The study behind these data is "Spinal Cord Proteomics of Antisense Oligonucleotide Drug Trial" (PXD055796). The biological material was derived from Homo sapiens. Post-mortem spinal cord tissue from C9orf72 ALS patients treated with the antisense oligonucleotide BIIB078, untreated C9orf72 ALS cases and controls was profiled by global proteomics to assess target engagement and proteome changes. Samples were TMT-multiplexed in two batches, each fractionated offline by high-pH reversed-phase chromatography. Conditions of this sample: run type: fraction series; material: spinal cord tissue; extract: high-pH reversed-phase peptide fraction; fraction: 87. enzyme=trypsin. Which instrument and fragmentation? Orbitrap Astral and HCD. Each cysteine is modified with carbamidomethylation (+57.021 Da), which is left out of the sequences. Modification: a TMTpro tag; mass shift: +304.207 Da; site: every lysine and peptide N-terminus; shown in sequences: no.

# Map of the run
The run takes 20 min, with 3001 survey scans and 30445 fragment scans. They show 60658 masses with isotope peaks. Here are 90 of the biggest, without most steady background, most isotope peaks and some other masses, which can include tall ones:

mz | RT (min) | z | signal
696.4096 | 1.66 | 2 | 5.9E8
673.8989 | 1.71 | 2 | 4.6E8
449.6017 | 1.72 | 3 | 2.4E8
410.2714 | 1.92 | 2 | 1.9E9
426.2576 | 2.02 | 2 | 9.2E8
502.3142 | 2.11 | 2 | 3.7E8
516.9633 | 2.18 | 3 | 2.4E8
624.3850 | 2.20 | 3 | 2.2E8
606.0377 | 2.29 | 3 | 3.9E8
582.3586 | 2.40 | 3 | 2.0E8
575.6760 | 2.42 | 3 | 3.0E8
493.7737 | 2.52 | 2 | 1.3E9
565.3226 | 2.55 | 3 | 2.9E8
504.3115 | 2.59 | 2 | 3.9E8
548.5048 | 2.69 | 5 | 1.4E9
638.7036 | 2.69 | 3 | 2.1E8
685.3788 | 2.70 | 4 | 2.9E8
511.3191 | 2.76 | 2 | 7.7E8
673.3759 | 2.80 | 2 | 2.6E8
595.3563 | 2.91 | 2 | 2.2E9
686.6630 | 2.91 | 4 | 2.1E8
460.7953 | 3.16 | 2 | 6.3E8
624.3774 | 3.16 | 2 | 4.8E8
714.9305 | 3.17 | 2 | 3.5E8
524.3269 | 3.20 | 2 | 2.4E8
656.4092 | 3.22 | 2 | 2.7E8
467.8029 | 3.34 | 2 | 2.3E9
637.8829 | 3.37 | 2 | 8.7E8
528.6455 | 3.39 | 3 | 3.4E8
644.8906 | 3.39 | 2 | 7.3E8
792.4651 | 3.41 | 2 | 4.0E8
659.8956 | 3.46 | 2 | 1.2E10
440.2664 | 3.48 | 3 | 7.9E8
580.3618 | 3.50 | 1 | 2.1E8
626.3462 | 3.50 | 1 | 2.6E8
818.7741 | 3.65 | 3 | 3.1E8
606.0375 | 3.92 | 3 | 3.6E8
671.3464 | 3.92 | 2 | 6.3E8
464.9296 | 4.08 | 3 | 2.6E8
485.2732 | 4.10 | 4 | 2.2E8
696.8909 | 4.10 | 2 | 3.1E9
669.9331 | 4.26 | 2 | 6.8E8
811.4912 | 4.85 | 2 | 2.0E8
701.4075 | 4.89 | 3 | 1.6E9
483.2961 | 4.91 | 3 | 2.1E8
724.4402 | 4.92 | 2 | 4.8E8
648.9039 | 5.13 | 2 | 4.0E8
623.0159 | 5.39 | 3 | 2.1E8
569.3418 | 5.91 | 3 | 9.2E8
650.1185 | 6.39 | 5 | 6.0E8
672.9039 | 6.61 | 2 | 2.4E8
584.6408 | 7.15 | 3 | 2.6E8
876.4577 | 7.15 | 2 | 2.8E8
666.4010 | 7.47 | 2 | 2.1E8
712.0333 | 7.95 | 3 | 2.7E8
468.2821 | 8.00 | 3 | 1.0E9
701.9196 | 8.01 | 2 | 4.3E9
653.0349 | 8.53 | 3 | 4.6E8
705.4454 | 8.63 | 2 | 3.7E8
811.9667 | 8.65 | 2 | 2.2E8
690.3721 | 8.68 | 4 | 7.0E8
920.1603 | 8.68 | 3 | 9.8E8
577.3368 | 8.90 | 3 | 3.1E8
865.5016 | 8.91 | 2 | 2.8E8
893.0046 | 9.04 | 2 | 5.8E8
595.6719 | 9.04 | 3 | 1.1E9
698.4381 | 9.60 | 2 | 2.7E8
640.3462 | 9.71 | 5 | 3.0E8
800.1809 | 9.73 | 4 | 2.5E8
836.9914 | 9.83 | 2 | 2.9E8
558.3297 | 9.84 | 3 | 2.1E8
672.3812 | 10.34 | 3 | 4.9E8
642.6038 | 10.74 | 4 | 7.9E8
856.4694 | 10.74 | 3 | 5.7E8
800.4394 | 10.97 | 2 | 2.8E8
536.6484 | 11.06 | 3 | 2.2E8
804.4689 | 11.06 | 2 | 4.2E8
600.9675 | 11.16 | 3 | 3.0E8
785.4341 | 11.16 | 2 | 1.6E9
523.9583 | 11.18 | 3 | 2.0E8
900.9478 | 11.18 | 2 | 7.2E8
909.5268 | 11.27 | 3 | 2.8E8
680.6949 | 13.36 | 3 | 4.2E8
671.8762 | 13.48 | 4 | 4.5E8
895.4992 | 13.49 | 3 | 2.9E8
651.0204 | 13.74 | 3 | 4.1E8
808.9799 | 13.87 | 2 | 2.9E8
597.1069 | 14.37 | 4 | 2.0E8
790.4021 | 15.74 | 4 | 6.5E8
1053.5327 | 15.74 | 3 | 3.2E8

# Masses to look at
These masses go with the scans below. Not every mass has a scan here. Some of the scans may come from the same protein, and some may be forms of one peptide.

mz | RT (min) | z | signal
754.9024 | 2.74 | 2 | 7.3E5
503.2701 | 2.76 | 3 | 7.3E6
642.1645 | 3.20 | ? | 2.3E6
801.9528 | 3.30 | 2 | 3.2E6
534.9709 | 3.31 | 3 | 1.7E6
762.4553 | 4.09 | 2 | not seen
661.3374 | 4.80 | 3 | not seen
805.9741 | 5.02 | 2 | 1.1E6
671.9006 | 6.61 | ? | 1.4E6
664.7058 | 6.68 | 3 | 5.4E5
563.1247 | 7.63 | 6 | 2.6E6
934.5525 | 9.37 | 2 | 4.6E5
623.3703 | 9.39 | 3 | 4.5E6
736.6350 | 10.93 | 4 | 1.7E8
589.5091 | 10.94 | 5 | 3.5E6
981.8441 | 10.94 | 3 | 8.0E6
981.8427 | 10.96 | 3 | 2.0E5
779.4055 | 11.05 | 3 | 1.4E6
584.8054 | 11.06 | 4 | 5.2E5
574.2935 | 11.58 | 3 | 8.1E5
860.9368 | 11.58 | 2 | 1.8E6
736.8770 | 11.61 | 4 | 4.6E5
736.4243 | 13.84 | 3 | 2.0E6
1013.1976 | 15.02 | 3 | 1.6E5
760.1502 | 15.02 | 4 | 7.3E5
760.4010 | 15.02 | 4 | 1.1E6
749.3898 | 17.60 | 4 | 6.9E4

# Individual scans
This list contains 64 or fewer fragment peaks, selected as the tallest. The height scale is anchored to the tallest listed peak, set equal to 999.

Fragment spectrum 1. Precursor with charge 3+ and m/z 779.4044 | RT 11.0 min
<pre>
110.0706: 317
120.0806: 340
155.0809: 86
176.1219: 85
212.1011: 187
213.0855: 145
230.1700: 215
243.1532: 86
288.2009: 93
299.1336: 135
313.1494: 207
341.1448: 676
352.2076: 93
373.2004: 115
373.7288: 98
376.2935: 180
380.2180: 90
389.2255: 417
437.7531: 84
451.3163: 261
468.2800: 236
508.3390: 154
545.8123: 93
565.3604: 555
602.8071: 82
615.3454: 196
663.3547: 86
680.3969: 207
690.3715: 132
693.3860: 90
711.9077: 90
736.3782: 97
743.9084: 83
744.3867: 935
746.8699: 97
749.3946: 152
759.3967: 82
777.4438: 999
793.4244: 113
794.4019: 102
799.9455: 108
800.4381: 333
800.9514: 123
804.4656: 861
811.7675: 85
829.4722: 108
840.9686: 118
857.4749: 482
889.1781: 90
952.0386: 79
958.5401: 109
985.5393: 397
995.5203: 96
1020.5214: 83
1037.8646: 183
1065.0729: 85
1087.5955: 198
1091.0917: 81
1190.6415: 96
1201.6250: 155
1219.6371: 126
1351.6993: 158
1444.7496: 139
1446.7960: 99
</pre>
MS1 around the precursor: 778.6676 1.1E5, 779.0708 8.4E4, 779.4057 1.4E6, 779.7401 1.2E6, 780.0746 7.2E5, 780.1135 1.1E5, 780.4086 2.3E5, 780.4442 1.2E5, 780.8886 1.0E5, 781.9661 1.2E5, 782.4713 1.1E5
Peak labels: 451.3163 y1 | 508.3390 y2 | 565.3604 y3 | 680.3969 y4 | 777.4438 y5 | 389.2255 y5²⁺ | 1020.5214 y8 | 602.8071 y10²⁺ | 1351.6993 y11 | 468.2800 b1 | 615.3454 b2 | 744.3867 b3 | 857.4749 b4 | 985.5393 b5 | 1219.6371 b7 | 663.3547 y4-NH3 | 380.2180 y5-H2O²⁺ | 1201.6250 b7-H2O | 155.0809 int. PG | 212.1011 int. PGG | 213.0855 int. PD | 299.1336 int. SPGG | 341.1448 int. PGGE | 120.0806 imm(F)
Suggested sequence: YFEIQFSPGGEPDGGK, 99%
From: Unconventional myosin-Ie (MYO1E, Q12965)

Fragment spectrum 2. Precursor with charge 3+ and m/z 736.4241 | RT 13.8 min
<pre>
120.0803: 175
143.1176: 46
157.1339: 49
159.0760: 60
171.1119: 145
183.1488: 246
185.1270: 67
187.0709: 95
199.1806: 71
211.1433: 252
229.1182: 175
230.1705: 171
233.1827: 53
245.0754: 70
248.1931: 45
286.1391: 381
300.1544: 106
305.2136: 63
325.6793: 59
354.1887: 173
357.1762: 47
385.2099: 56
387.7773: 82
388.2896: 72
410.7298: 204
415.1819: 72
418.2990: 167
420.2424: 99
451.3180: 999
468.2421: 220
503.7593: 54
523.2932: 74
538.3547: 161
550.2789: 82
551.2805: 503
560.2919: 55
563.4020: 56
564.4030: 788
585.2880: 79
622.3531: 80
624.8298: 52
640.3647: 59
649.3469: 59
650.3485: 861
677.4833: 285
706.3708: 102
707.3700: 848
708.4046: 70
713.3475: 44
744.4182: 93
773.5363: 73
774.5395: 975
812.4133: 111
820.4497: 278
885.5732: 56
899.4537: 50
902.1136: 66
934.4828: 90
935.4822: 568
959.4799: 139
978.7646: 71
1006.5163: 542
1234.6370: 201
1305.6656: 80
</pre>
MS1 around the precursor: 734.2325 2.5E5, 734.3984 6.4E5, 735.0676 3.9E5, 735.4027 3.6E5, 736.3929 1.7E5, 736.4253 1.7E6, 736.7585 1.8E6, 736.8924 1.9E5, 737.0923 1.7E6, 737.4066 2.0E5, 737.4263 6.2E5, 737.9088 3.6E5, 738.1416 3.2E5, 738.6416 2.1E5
Peak labels: 451.3180 y1 | 564.4030 y2 | 677.4833 y3 | 774.5395 y4 | 387.7773 y4²⁺ | 420.2424 b1 | 551.2805 b2 | 650.3485 b3 | 707.3700 b4 | 820.4497 b5 | 935.4822 b6 | 1006.5163 b7 | 1234.6370 b9 | 1305.6656 b10 | 885.5732 y5-NH3 | 622.3531 a3 | 143.1176 int. GL-CO | 157.1339 int. AL-CO | 159.0760 int. DA-CO | 171.1119 int. GL | 183.1488 int. PL-CO | 185.1270 int. AL | 187.0709 int. DA | 211.1433 int. PL | 229.1182 int. LD | 286.1391 int. GLD | 300.1544 int. LDA | 357.1762 int. GLDA | 385.2099 int. VGLD | 415.1819 int. DALD | 305.2136 cleaved tag
Suggested sequence: DMVGLDALDAQPLLK, 99%
From: Angiotensin-converting enzyme (ACE, P12821)

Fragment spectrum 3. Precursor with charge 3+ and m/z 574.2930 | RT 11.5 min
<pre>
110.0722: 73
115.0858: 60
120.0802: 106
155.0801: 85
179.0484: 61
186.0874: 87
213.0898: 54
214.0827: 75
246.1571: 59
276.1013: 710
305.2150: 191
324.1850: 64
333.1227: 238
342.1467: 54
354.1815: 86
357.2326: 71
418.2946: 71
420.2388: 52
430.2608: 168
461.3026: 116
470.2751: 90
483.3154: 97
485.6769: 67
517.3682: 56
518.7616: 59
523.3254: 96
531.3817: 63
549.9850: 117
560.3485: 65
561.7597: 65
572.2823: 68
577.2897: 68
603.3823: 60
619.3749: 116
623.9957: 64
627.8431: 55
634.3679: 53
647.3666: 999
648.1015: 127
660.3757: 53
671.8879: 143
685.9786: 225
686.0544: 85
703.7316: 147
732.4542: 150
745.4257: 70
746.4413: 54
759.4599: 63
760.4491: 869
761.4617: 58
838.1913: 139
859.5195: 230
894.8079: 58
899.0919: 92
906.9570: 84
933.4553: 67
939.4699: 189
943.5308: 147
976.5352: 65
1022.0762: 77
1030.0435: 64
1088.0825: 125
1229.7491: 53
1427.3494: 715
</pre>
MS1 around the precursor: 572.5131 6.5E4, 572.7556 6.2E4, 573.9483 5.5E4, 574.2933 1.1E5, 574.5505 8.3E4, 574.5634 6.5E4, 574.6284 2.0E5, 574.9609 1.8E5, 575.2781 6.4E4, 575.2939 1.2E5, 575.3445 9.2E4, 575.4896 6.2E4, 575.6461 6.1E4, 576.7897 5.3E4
Peak labels: 179.0484 y1 | 276.1013 y2 | 333.1227 y3 | 420.2388 b1 | 647.3666 b4 | 760.4491 b5 | 859.5195 b6 | 619.3749 a4 | 732.4542 a5 | 305.2150 cleaved tag
Suggested sequence: DLGGIVLANACGPC, 99%
From: Aconitate hydratase, mitochondrial (ACO2, Q99798)

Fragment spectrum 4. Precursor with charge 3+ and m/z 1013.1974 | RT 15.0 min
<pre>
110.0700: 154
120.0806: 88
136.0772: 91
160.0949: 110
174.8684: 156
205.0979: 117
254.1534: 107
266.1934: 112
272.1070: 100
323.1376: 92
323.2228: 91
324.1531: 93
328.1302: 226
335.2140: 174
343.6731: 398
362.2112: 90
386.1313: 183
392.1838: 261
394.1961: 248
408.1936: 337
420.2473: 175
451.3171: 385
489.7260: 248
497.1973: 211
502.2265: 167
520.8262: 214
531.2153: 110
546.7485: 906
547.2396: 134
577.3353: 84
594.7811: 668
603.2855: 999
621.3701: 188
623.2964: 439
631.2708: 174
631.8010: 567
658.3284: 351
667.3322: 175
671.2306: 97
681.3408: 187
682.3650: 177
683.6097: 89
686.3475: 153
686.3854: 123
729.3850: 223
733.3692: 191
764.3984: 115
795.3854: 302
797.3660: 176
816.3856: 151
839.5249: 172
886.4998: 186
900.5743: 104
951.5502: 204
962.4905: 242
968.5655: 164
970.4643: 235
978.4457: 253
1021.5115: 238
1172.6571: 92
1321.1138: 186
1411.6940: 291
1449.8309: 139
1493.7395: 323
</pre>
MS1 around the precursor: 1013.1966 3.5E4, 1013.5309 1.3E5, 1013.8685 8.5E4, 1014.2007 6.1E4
Peak labels: 451.3171 y1 | 839.5249 y4 | 968.5655 y5 | 1172.6571 y7 | 420.2473 b1 | 686.3475 b3 | 343.6731 b3²⁺ | 408.1936 b4²⁺ | 978.4457 b5 | 489.7260 b5²⁺ | 546.7485 b6²⁺ | 603.2855 b7²⁺ | 631.8010 b8²⁺ | 681.3408 b9²⁺ | 795.3854 b11²⁺ | 951.5502 y5-NH3 | 797.3660 b4-H2O | 594.7811 b7-NH3²⁺ | 623.2964 b8-NH3²⁺ | 205.0979 int. GF | 497.1973 int. YGFE | 110.0700 imm(H) | 120.0806 imm(F) | 136.0772 imm(Y)
Suggested sequence: DHEEYNIGVLDIYGFEIFQK, 99%
From: Unconventional myosin-Ie (MYO1E, Q12965)

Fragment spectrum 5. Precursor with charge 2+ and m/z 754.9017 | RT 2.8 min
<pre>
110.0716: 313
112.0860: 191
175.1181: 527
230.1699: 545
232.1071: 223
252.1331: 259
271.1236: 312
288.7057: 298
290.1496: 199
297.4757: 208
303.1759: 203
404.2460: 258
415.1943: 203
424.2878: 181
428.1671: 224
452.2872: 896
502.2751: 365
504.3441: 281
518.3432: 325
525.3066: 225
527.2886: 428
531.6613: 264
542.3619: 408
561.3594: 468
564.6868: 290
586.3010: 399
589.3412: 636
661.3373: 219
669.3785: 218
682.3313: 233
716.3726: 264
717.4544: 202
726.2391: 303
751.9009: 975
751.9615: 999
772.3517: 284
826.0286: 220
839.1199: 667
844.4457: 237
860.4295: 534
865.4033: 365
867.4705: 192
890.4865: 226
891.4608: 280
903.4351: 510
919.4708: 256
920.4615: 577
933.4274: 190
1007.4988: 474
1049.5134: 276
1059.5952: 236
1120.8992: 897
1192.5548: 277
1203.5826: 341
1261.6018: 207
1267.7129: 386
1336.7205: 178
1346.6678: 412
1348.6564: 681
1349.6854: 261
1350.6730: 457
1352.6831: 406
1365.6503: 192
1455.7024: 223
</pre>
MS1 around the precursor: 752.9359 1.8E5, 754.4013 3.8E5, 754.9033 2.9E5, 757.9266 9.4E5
Peak labels: 175.1181 y1 | 303.1759 y2 | 919.4708 y8 | 452.2872 b1 | 589.3412 b2 | 415.1943 y3-NH3 | 424.2878 a1 | 110.0716 imm(H) | 112.0860 imm(R-NH3)
Suggested sequence: FHPGLGYEQR selected as M+1, 50% / something unlisted, 50%
From: Prostaglandin F2 receptor negative regulator (PTGFRN, Q9P2B2), if the peptide is right

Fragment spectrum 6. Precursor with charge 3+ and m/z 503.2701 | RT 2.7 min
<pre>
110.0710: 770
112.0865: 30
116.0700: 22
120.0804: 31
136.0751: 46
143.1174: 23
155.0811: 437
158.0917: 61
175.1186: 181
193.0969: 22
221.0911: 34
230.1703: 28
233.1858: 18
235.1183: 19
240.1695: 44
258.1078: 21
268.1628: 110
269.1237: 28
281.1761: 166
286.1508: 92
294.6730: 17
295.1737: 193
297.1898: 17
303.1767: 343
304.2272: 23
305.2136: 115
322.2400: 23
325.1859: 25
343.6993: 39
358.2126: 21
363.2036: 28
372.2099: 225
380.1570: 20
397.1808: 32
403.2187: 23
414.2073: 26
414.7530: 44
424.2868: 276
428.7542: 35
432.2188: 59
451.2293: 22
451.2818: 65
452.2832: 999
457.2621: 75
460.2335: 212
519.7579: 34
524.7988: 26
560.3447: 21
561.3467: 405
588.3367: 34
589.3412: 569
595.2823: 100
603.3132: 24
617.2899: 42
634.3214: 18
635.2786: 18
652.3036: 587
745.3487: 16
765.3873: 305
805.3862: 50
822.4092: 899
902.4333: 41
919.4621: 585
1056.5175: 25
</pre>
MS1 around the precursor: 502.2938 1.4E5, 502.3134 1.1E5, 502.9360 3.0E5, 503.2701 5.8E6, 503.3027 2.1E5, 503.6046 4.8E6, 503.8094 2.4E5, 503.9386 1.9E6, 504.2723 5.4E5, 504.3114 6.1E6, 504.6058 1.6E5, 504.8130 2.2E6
Peak labels: 175.1186 y1 | 303.1767 y2 | 432.2188 y3 | 595.2823 y4 | 652.3036 y5 | 765.3873 y6 | 822.4092 y7 | 919.4621 y8 | 460.2335 y8²⁺ | 1056.5175 y9 | 452.2832 b1 | 589.3412 b2 | 295.1737 b2²⁺ | 343.6993 b3²⁺ | 372.2099 b4²⁺ | 428.7542 b5²⁺ | 457.2621 b6²⁺ | 603.3132 b8²⁺ | 158.0917 y1-NH3 | 286.1508 y2-NH3 | 414.2073 y3-H2O | 635.2786 y5-NH3 | 805.3862 y7-NH3 | 902.4333 y8-NH3 | 451.2293 y8-H2O²⁺ | 519.7579 y9-H2O²⁺ | 363.2036 b4-H2O²⁺ | 424.2868 a1 | 561.3467 a2 | 155.0811 int. PG | 193.0969 int. GY-CO | 221.0911 int. GY | 235.1183 int. HP | 258.1078 int. EQ | 268.1628 int. PGL | 325.1859 int. PGLG | 617.2899 int. PGLGYE | 110.0710 imm(H) | 112.0865 imm(R-NH3) | 120.0804 imm(F) | 136.0751 imm(Y) | 305.2136 cleaved tag
Suggested sequence: FHPGLGYEQR, 99%
From: Prostaglandin F2 receptor negative regulator (PTGFRN, Q9P2B2)

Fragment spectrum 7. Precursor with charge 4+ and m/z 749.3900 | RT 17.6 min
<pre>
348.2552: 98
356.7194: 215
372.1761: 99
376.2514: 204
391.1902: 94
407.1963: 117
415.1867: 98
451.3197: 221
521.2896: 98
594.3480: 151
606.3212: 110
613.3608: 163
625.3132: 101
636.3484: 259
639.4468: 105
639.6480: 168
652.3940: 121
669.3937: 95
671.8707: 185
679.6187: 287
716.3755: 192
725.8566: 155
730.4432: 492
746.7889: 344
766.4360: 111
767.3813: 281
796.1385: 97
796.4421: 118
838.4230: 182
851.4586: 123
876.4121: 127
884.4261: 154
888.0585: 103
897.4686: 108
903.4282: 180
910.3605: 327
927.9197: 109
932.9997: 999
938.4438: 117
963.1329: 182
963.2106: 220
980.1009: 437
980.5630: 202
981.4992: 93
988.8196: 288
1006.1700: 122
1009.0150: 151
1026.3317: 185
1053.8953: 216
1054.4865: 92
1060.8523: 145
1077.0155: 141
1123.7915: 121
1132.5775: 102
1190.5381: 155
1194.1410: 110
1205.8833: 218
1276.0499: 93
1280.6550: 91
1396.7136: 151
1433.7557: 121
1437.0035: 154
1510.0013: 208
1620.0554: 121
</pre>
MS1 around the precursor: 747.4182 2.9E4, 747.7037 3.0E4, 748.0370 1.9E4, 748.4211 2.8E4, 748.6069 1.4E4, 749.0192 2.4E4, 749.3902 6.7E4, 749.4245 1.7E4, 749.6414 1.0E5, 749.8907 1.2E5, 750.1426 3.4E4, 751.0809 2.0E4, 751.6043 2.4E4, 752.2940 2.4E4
Peak labels: 636.3484 y6 | 767.3813 y7 | 838.4230 y8 | 376.2514 b1 | 730.4432 b5 | 613.3608 b4-H2O | 348.2552 a1
Suggested sequence: APGTVLSQEEVEGELAELAMGFLGSR, 60% / something unlisted, 40%
From: Protein phosphatase 1F (PPM1F, P49593), if the peptide is right

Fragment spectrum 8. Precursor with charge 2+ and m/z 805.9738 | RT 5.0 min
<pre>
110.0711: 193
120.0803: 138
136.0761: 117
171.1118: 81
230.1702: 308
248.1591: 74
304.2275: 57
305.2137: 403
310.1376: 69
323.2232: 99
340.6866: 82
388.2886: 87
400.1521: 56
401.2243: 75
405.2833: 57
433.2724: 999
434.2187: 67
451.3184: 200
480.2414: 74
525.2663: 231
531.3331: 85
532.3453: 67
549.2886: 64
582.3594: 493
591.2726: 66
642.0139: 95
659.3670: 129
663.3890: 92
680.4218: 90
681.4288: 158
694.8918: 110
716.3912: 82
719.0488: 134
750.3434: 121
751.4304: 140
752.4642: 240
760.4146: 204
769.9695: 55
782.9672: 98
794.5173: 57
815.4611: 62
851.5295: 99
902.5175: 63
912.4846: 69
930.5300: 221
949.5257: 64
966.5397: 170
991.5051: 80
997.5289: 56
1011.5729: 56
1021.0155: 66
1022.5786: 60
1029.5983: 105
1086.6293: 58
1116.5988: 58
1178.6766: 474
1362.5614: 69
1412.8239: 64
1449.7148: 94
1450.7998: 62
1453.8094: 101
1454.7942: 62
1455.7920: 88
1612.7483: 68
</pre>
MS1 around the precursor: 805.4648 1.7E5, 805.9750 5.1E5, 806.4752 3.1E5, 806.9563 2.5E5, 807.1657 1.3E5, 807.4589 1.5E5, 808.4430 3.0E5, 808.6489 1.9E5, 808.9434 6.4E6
Peak labels: 451.3184 y1 | 582.3594 y2 | 681.4288 y3 | 752.4642 y4 | 851.5295 y5 | 1178.6766 y8 | 433.2724 b1 | 659.3670 b3 | 760.4146 b4 | 1011.5729 b7-H2O | 171.1118 int. VA | 401.2243 int. VAVM | 305.2137 cleaved tag
Suggested sequence: QPETVAVMK, 99%
From: Carboxypeptidase M (CPM, P14384)

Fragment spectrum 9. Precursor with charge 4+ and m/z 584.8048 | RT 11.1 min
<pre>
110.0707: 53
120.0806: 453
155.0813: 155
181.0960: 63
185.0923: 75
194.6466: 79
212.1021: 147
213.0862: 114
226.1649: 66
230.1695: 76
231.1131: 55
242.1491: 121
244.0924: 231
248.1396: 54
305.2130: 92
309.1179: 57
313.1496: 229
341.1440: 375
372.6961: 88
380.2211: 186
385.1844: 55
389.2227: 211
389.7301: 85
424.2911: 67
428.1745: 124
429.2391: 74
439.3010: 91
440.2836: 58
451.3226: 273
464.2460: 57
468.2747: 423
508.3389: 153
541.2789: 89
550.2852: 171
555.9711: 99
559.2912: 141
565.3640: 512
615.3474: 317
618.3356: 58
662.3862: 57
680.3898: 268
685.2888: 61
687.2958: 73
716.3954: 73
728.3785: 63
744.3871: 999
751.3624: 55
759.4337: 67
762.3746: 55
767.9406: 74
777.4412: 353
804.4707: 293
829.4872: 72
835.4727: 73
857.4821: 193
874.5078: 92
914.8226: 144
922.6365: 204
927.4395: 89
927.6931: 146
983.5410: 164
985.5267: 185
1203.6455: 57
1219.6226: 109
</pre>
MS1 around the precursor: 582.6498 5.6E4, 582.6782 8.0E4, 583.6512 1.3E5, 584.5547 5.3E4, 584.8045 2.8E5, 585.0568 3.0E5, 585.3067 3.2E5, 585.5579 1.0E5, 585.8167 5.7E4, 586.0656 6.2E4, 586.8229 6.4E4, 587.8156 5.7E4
The same neutral mass as scan 1, at another charge and at about the same time. The peaks in common include that scan's b5, b7, y1, y2, y3, y4, y5 and y5²⁺.
Peak labels: 451.3226 y1 | 226.1649 y1²⁺ | 508.3389 y2 | 565.3640 y3 | 680.3898 y4 | 777.4412 y5 | 389.2227 y5²⁺ | 559.2912 y9²⁺ | 468.2747 b1 | 615.3474 b2 | 744.3871 b3 | 857.4821 b4 | 985.5267 b5 | 1219.6226 b7 | 662.3862 y4-H2O | 759.4337 y5-H2O | 380.2211 y5-H2O²⁺ | 550.2852 y9-H2O²⁺ | 440.2836 a1 | 716.3954 a3 | 155.0813 int. PG | 185.0923 int. SP | 212.1021 int. PGG | 213.0862 int. PD | 242.1491 int. IQ | 244.0924 int. GGE | 341.1440 int. PGGE | 120.0806 imm(F) | 305.2130 cleaved tag
Suggested sequence: YFEIQFSPGGEPDGGK, 99%
From: Unconventional myosin-Ie (MYO1E, Q12965)

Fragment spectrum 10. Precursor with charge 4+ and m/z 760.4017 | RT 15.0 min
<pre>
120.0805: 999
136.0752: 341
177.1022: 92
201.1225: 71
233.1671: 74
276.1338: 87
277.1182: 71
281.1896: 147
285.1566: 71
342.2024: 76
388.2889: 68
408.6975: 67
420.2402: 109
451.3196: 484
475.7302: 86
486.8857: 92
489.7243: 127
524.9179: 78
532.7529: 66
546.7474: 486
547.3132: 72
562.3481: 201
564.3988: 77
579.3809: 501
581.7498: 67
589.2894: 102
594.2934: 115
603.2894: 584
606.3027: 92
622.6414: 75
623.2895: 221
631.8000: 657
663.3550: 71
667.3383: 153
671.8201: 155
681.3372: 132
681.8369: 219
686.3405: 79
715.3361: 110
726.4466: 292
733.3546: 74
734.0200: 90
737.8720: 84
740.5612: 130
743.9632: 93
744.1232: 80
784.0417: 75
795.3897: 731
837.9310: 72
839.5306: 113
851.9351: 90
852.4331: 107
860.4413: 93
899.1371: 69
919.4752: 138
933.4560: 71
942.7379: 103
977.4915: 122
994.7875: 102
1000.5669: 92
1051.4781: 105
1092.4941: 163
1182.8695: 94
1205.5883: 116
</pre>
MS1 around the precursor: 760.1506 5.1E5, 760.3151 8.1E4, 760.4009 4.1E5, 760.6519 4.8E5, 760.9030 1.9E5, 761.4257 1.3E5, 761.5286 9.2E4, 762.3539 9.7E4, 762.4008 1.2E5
Peak labels: 451.3196 y1 | 579.3809 y2 | 726.4466 y3 | 839.5306 y4 | 420.2402 b1 | 686.3405 b3 | 489.7243 b5²⁺ | 1092.4941 b6 | 546.7474 b6²⁺ | 1205.5883 b7 | 603.2894 b7²⁺ | 631.8000 b8²⁺ | 681.3372 b9²⁺ | 737.8720 b10²⁺ | 795.3897 b11²⁺ | 851.9351 b12²⁺ | 933.4560 b13²⁺ | 562.3481 y2-NH3 | 594.2934 b7-H2O²⁺ | 623.2895 b8-NH3²⁺ | 276.1338 int. FQ | 277.1182 int. FE | 285.1566 int. NIG | 342.2024 int. LDI | 120.0805 imm(F) | 136.0752 imm(Y) | 681.8369 b9²⁺ 13C | 852.4331 b12²⁺ 13C
Suggested sequence: DHEEYNIGVLDIYGFEIFQK selected as M+1, 99%
From: Unconventional myosin-Ie (MYO1E, Q12965)

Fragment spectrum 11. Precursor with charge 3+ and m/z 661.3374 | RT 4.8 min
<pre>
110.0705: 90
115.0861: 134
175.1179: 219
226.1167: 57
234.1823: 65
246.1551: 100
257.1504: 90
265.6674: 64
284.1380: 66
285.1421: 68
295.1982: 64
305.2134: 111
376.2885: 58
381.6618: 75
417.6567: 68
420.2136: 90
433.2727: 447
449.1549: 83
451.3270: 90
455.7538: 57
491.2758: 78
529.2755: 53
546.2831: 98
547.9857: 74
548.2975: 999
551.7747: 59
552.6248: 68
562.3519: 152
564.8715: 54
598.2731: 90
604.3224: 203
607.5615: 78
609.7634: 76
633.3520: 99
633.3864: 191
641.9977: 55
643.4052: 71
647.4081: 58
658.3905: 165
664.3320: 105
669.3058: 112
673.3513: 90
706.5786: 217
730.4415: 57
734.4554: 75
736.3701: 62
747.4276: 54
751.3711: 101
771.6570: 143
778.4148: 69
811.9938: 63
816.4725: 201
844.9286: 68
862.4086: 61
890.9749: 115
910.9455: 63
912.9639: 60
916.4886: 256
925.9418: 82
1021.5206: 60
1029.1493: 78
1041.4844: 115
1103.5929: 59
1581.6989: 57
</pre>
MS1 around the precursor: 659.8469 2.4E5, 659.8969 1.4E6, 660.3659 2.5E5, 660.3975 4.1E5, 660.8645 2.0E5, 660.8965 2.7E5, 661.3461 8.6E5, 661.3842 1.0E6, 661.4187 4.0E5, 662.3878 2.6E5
Peak labels: 175.1179 y1 | 598.2731 y5 | 669.3058 y6 | 1041.4844 y9 | 433.2727 b1 | 658.3905 b3 | 110.0705 imm(H) | 305.2134 cleaved tag
Suggested sequence: QPQPWCLVAHNGDR, 90%
From: Three-prime repair exonuclease 1 (TREX1, Q9NSU2)

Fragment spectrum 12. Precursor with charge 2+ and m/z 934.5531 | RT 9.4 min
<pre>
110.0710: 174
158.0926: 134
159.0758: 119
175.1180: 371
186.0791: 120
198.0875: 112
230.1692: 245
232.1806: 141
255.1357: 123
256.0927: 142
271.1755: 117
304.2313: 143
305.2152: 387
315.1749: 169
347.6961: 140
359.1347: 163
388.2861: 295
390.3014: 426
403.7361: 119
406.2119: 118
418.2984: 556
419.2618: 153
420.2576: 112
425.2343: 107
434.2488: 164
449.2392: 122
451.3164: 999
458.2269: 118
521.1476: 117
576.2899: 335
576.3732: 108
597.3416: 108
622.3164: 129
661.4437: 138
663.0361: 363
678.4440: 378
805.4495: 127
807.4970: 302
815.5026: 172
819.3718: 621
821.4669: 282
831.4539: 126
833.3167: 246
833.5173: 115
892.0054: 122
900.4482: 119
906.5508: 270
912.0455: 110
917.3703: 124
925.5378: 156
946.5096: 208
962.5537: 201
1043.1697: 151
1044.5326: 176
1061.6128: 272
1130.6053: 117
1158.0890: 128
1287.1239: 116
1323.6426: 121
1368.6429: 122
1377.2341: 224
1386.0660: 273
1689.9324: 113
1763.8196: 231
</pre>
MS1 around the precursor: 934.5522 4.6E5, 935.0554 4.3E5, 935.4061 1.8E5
Peak labels: 451.3164 y1 | 678.4440 y3 | 807.4970 y4 | 906.5508 y5 | 418.2984 b1 | 962.5537 b6 | 1061.6128 b7 | 831.4539 b5-H2O | 390.3014 a1 | 925.5378 p-H2O²⁺ | 305.2152 cleaved tag
Suggested sequence: ITENSIVENLK, 98%
From: Unconventional myosin-Ie (MYO1E, Q12965)

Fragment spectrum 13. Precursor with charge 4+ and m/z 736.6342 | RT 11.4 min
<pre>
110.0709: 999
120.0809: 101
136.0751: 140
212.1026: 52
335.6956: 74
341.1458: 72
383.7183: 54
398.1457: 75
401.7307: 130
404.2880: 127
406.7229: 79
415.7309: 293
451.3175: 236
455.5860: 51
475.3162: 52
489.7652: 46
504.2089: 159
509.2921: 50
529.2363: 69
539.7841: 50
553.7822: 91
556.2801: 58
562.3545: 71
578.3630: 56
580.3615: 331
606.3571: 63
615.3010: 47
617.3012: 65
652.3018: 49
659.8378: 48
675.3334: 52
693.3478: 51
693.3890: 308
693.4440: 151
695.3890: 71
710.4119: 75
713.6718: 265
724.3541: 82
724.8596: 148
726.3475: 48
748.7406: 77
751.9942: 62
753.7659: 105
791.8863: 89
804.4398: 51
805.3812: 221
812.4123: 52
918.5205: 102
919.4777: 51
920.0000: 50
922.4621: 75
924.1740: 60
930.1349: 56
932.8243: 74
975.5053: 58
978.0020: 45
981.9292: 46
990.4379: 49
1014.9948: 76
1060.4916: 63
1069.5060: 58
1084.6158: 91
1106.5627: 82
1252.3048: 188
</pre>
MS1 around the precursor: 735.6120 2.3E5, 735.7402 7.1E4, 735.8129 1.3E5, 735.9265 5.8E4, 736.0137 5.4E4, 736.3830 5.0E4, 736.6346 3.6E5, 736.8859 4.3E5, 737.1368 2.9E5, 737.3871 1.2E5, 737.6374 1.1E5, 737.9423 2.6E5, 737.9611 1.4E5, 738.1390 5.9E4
Peak labels: 451.3175 y1 | 580.3615 y2 | 693.4440 y3 | 1084.6158 y6 | 919.4777 y12²⁺ | 475.3162 b2 | 606.3571 b3 | 693.3890 b4 | 415.7309 b5²⁺ | 1106.5627 b7 | 553.7822 b7²⁺ | 805.3812 b11²⁺ | 1069.5060 b15²⁺ | 562.3545 y2-H2O | 406.7229 b5-H2O²⁺ | 1060.4916 b15-H2O²⁺ | 578.3630 a3 | 212.1026 int. PN | 341.1458 int. EPN | 504.2089 int. PNEY | 529.2363 int. IHYD | 110.0709 imm(H) | 120.0809 imm(F) | 136.0751 imm(Y)
Suggested sequence: VAMSHFEPNEYIHYDLLEK, 99%
From: Aconitate hydratase, mitochondrial (ACO2, Q99798)

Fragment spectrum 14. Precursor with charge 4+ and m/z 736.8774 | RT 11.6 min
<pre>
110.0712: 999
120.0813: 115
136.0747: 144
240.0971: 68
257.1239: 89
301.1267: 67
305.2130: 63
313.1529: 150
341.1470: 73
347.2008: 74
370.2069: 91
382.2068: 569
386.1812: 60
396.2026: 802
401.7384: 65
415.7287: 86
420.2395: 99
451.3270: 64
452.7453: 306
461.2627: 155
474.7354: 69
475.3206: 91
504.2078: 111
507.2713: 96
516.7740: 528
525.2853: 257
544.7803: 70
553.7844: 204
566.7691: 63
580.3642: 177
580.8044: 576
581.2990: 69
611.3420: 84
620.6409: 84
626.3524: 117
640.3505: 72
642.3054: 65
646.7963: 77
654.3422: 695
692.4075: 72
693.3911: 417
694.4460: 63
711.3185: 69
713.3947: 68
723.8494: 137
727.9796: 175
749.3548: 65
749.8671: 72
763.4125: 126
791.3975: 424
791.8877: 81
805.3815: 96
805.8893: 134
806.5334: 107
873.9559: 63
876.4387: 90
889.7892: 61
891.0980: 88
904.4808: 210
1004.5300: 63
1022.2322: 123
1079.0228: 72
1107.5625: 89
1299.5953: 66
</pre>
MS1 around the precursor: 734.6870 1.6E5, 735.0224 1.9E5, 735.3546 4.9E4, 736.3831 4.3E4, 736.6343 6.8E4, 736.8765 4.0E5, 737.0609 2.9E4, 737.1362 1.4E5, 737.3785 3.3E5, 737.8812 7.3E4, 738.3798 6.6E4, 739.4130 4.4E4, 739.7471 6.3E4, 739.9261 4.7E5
Peak labels: 451.3270 y1 | 580.3642 y2 | 806.5334 y4 | 611.3420 y7²⁺ | 475.3206 b2 | 693.3911 b4 | 415.7287 b5²⁺ | 553.7844 b7²⁺ | 723.8494 b10²⁺ | 805.3815 b11²⁺ | 620.6409 b13³⁺ | 544.7803 b7-H2O²⁺ | 341.1470 int. EPN | 504.2078 int. PNEY | 110.0712 imm(H) | 120.0813 imm(F) | 136.0747 imm(Y) | 305.2130 cleaved tag | 805.8893 b11²⁺ 13C
Suggested sequence: VAMSHFEPNEYIHYDLLEK selected as M+1, 35% / VAMSHFEPN[+0.9840]EYIHYDLLEK, 30% / something unlisted, 35%
The 1 Da shift has two readings: isotope or deamidation.
From: Aconitate hydratase, mitochondrial (ACO2, Q99798), if the peptide is right

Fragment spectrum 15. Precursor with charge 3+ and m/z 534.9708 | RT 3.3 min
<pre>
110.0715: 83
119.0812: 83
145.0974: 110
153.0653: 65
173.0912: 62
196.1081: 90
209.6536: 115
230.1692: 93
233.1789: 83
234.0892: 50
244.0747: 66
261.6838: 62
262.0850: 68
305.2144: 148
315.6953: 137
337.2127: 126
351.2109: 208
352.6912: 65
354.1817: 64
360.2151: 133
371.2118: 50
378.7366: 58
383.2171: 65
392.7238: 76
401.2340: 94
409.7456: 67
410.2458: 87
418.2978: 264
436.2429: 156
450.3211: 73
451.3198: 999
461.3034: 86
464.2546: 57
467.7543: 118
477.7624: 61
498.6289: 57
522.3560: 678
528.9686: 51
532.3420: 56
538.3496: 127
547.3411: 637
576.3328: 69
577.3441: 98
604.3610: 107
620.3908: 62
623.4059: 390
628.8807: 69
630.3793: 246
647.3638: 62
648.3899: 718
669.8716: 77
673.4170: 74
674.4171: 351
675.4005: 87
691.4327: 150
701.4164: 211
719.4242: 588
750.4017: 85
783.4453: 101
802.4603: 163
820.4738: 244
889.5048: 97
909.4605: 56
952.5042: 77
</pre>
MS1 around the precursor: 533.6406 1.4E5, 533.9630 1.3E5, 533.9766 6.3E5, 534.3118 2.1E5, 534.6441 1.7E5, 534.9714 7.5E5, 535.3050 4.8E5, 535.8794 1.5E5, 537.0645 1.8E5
Peak labels: 451.3198 y1 | 522.3560 y2 | 261.6838 y2²⁺ | 623.4059 y3 | 418.2978 b1 | 547.3411 b2 | 648.3899 b3 | 719.4242 b4 | 820.4738 b5 | 383.2171 y4-H2O²⁺ | 630.3793 b3-H2O | 701.4164 b4-H2O | 802.4603 b5-H2O | 620.3908 a3 | 691.4327 a4 | 528.9686 p-H2O³⁺ | 145.0974 int. TA-CO | 173.0912 int. TA | 234.0892 int. TC-CO | 244.0747 int. TC-H2O | 262.0850 int. TC | 305.2144 cleaved tag
Suggested sequence: LETATCTAK, 99%
From: Probable phospholipid-transporting ATPase IIA (ATP9A, O75110)

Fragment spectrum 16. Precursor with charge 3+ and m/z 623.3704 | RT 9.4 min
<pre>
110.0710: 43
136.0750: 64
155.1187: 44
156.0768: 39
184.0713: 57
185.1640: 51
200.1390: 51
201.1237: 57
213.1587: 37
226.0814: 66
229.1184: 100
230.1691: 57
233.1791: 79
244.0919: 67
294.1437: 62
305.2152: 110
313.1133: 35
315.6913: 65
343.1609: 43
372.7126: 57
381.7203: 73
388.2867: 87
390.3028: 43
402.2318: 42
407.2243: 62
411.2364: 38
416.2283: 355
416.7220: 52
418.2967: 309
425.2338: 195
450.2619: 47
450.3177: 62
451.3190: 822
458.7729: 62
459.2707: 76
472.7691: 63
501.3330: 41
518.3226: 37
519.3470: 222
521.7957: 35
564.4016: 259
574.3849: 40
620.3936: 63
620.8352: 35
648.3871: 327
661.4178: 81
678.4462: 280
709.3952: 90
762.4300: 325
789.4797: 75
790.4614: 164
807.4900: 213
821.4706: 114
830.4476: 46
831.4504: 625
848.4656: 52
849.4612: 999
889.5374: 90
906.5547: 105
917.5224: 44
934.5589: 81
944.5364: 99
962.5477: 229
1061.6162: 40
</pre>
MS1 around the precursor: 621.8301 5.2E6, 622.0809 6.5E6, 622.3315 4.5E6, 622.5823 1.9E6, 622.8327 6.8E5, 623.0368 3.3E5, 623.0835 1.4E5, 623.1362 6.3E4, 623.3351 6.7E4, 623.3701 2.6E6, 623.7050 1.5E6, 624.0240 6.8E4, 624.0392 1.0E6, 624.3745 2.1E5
Same neutral mass as scan 12, in a different charge state and at about the same time. Shared peaks include that scan's b1, b6, b7, y1, y3, y4 and y5.
Peak labels: 451.3190 y1 | 564.4016 y2 | 678.4462 y3 | 807.4900 y4 | 906.5547 y5 | 418.2967 b1 | 519.3470 b2 | 648.3871 b3 | 762.4300 b4 | 849.4612 b5 | 962.5477 b6 | 1061.6162 b7 | 661.4178 y3-NH3 | 789.4797 y4-H2O | 790.4614 y4-NH3 | 889.5374 y5-NH3 | 501.3330 b2-H2O | 831.4504 b5-H2O | 944.5364 b6-H2O | 390.3028 a1 | 620.3936 a3 | 821.4706 a5 | 185.1640 int. IV-CO | 201.1237 int. SI | 213.1587 int. IV | 226.0814 int. EN-H2O | 229.1184 int. VE | 244.0919 int. EN | 343.1609 int. VEN | 305.2152 cleaved tag
Suggested sequence: ITENSIVENLK, 99%
From: Unconventional myosin-Ie (MYO1E, Q12965)

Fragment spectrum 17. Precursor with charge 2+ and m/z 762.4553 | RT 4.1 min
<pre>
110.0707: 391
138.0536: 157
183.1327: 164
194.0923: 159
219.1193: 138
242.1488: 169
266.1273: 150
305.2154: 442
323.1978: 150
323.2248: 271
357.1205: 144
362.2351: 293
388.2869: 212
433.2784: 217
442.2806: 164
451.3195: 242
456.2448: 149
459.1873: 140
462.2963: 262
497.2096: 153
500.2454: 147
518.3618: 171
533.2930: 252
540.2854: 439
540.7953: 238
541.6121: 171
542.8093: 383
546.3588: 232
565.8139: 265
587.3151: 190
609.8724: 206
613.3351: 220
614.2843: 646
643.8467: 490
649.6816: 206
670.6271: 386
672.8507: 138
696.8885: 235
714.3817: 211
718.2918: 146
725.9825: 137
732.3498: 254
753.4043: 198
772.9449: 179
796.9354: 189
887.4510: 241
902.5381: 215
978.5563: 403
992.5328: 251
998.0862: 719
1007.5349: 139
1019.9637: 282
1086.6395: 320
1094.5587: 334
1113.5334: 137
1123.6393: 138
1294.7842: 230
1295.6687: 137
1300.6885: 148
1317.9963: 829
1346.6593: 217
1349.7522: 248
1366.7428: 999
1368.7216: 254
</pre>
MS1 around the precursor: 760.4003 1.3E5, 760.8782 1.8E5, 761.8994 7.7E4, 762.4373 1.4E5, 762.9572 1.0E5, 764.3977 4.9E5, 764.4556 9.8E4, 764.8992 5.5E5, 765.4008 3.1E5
Peak labels: 451.3195 y1 | 978.5563 y6 | 362.2351 b1 | 433.2784 b2 | 546.3588 b3 | 902.5381 b6 | 518.3618 a3 | 305.2154 cleaved tag
Suggested sequence: GAINIENGK, 40% / something unlisted, 60%
From: Aconitate hydratase, mitochondrial (ACO2, Q99798), if the peptide is right

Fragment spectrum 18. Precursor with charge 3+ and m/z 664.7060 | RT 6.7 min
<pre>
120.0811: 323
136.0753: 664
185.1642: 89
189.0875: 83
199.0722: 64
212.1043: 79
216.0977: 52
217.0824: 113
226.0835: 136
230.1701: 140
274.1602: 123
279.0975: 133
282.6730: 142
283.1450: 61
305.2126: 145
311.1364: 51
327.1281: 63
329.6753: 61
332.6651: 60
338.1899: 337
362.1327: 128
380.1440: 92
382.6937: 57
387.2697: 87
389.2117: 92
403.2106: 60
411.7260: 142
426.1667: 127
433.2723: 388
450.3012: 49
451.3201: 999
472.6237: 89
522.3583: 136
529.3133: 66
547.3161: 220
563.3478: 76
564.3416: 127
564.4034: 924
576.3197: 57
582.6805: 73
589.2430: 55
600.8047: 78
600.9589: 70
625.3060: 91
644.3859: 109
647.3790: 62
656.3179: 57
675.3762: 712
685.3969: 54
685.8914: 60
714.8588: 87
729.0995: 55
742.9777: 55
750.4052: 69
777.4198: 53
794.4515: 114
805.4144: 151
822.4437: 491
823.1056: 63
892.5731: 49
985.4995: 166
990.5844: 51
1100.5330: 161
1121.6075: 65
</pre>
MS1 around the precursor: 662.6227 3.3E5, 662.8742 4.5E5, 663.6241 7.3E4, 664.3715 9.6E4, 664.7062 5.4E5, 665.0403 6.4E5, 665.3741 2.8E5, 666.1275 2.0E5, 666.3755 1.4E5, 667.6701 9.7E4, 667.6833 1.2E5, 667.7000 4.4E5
Peak labels: 451.3201 y1 | 564.4034 y2 | 892.5731 y5 | 433.2723 b1 | 547.3161 b2 | 675.3762 b3 | 822.4437 b4 | 985.4995 b5 | 1100.5330 b6 | 990.5844 y6-NH3 | 805.4144 b4-NH3 | 647.3790 a3 | 794.4515 a4 | 189.0875 int. DT-CO | 199.0722 int. DT-H2O | 217.0824 int. DT | 279.0975 int. YD | 283.1450 int. FY-CO | 311.1364 int. FY | 362.1327 int. YDT-H2O | 380.1440 int. YDT | 426.1667 int. FYD | 120.0811 imm(F) | 136.0753 imm(Y) | 305.2126 cleaved tag
Suggested sequence: QNQFYDTQVIK, 99%
From: Heterogeneous nuclear ribonucleoprotein U-like protein 1 (HNRNPUL1, Q9BUJ2)

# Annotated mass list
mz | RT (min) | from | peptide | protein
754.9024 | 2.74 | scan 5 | FHPGLGYEQR selected as M+1 (uncertain) | PTGFRN, if the peptide is right
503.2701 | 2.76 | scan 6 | FHPGLGYEQR | PTGFRN
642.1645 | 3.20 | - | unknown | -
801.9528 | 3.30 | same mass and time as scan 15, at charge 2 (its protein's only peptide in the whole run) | LETATCTAK | ATP9A (rests on one peptide)
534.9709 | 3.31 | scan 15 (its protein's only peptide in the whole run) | LETATCTAK | ATP9A (rests on one peptide)
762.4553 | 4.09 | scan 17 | GAINIENGK (only a guess) | ACO2, if the peptide is right
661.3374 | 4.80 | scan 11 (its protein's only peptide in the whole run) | QPQPWCLVAHNGDR | TREX1 (rests on one peptide)
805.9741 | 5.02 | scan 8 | QPETVAVMK | CPM
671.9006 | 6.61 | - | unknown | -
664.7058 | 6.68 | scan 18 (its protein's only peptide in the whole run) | QNQFYDTQVIK | HNRNPUL1 (rests on one peptide)
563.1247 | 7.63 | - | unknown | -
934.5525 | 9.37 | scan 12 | ITENSIVENLK | MYO1E
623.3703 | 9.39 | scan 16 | ITENSIVENLK | MYO1E
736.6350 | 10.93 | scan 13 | VAMSHFEPNEYIHYDLLEK | ACO2
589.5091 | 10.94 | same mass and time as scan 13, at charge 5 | VAMSHFEPNEYIHYDLLEK | ACO2
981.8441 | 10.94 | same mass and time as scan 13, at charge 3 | VAMSHFEPNEYIHYDLLEK | ACO2
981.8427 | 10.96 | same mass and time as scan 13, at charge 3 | VAMSHFEPNEYIHYDLLEK | ACO2
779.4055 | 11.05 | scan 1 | YFEIQFSPGGEPDGGK | MYO1E
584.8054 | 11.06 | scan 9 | YFEIQFSPGGEPDGGK | MYO1E
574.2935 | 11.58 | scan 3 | DLGGIVLANACGPC | ACO2
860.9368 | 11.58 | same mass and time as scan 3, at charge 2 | DLGGIVLANACGPC | ACO2
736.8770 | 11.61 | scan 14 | VAMSHFEPNEYIHYDLLEK selected as M+1 (only a guess) | ACO2, if the peptide is right
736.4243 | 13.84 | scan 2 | DMVGLDALDAQPLLK | ACE
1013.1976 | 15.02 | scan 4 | DHEEYNIGVLDIYGFEIFQK | MYO1E
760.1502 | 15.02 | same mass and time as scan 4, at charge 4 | DHEEYNIGVLDIYGFEIFQK | MYO1E
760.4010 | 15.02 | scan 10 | DHEEYNIGVLDIYGFEIFQK selected as M+1 | MYO1E
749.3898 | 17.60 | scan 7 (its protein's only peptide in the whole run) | APGTVLSQEEVEGELAELAMGFLGSR (uncertain) | PPM1F, if the peptide is right (rests on one peptide)

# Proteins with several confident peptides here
- Scans 1, 4, 9, 10, 12 and 16: 3 peptides of Unconventional myosin-Ie (MYO1E, Q12965). These scans cover residues 30-40, 173-188 and 378-397 of its 1108 residues.
- Scans 3 and 13: 2 peptides of Aconitate hydratase, mitochondrial (ACO2, Q99798). These scans cover residues 32-50 and 438-451 of its 780 residues. Scans 14 and 17 may belong here too.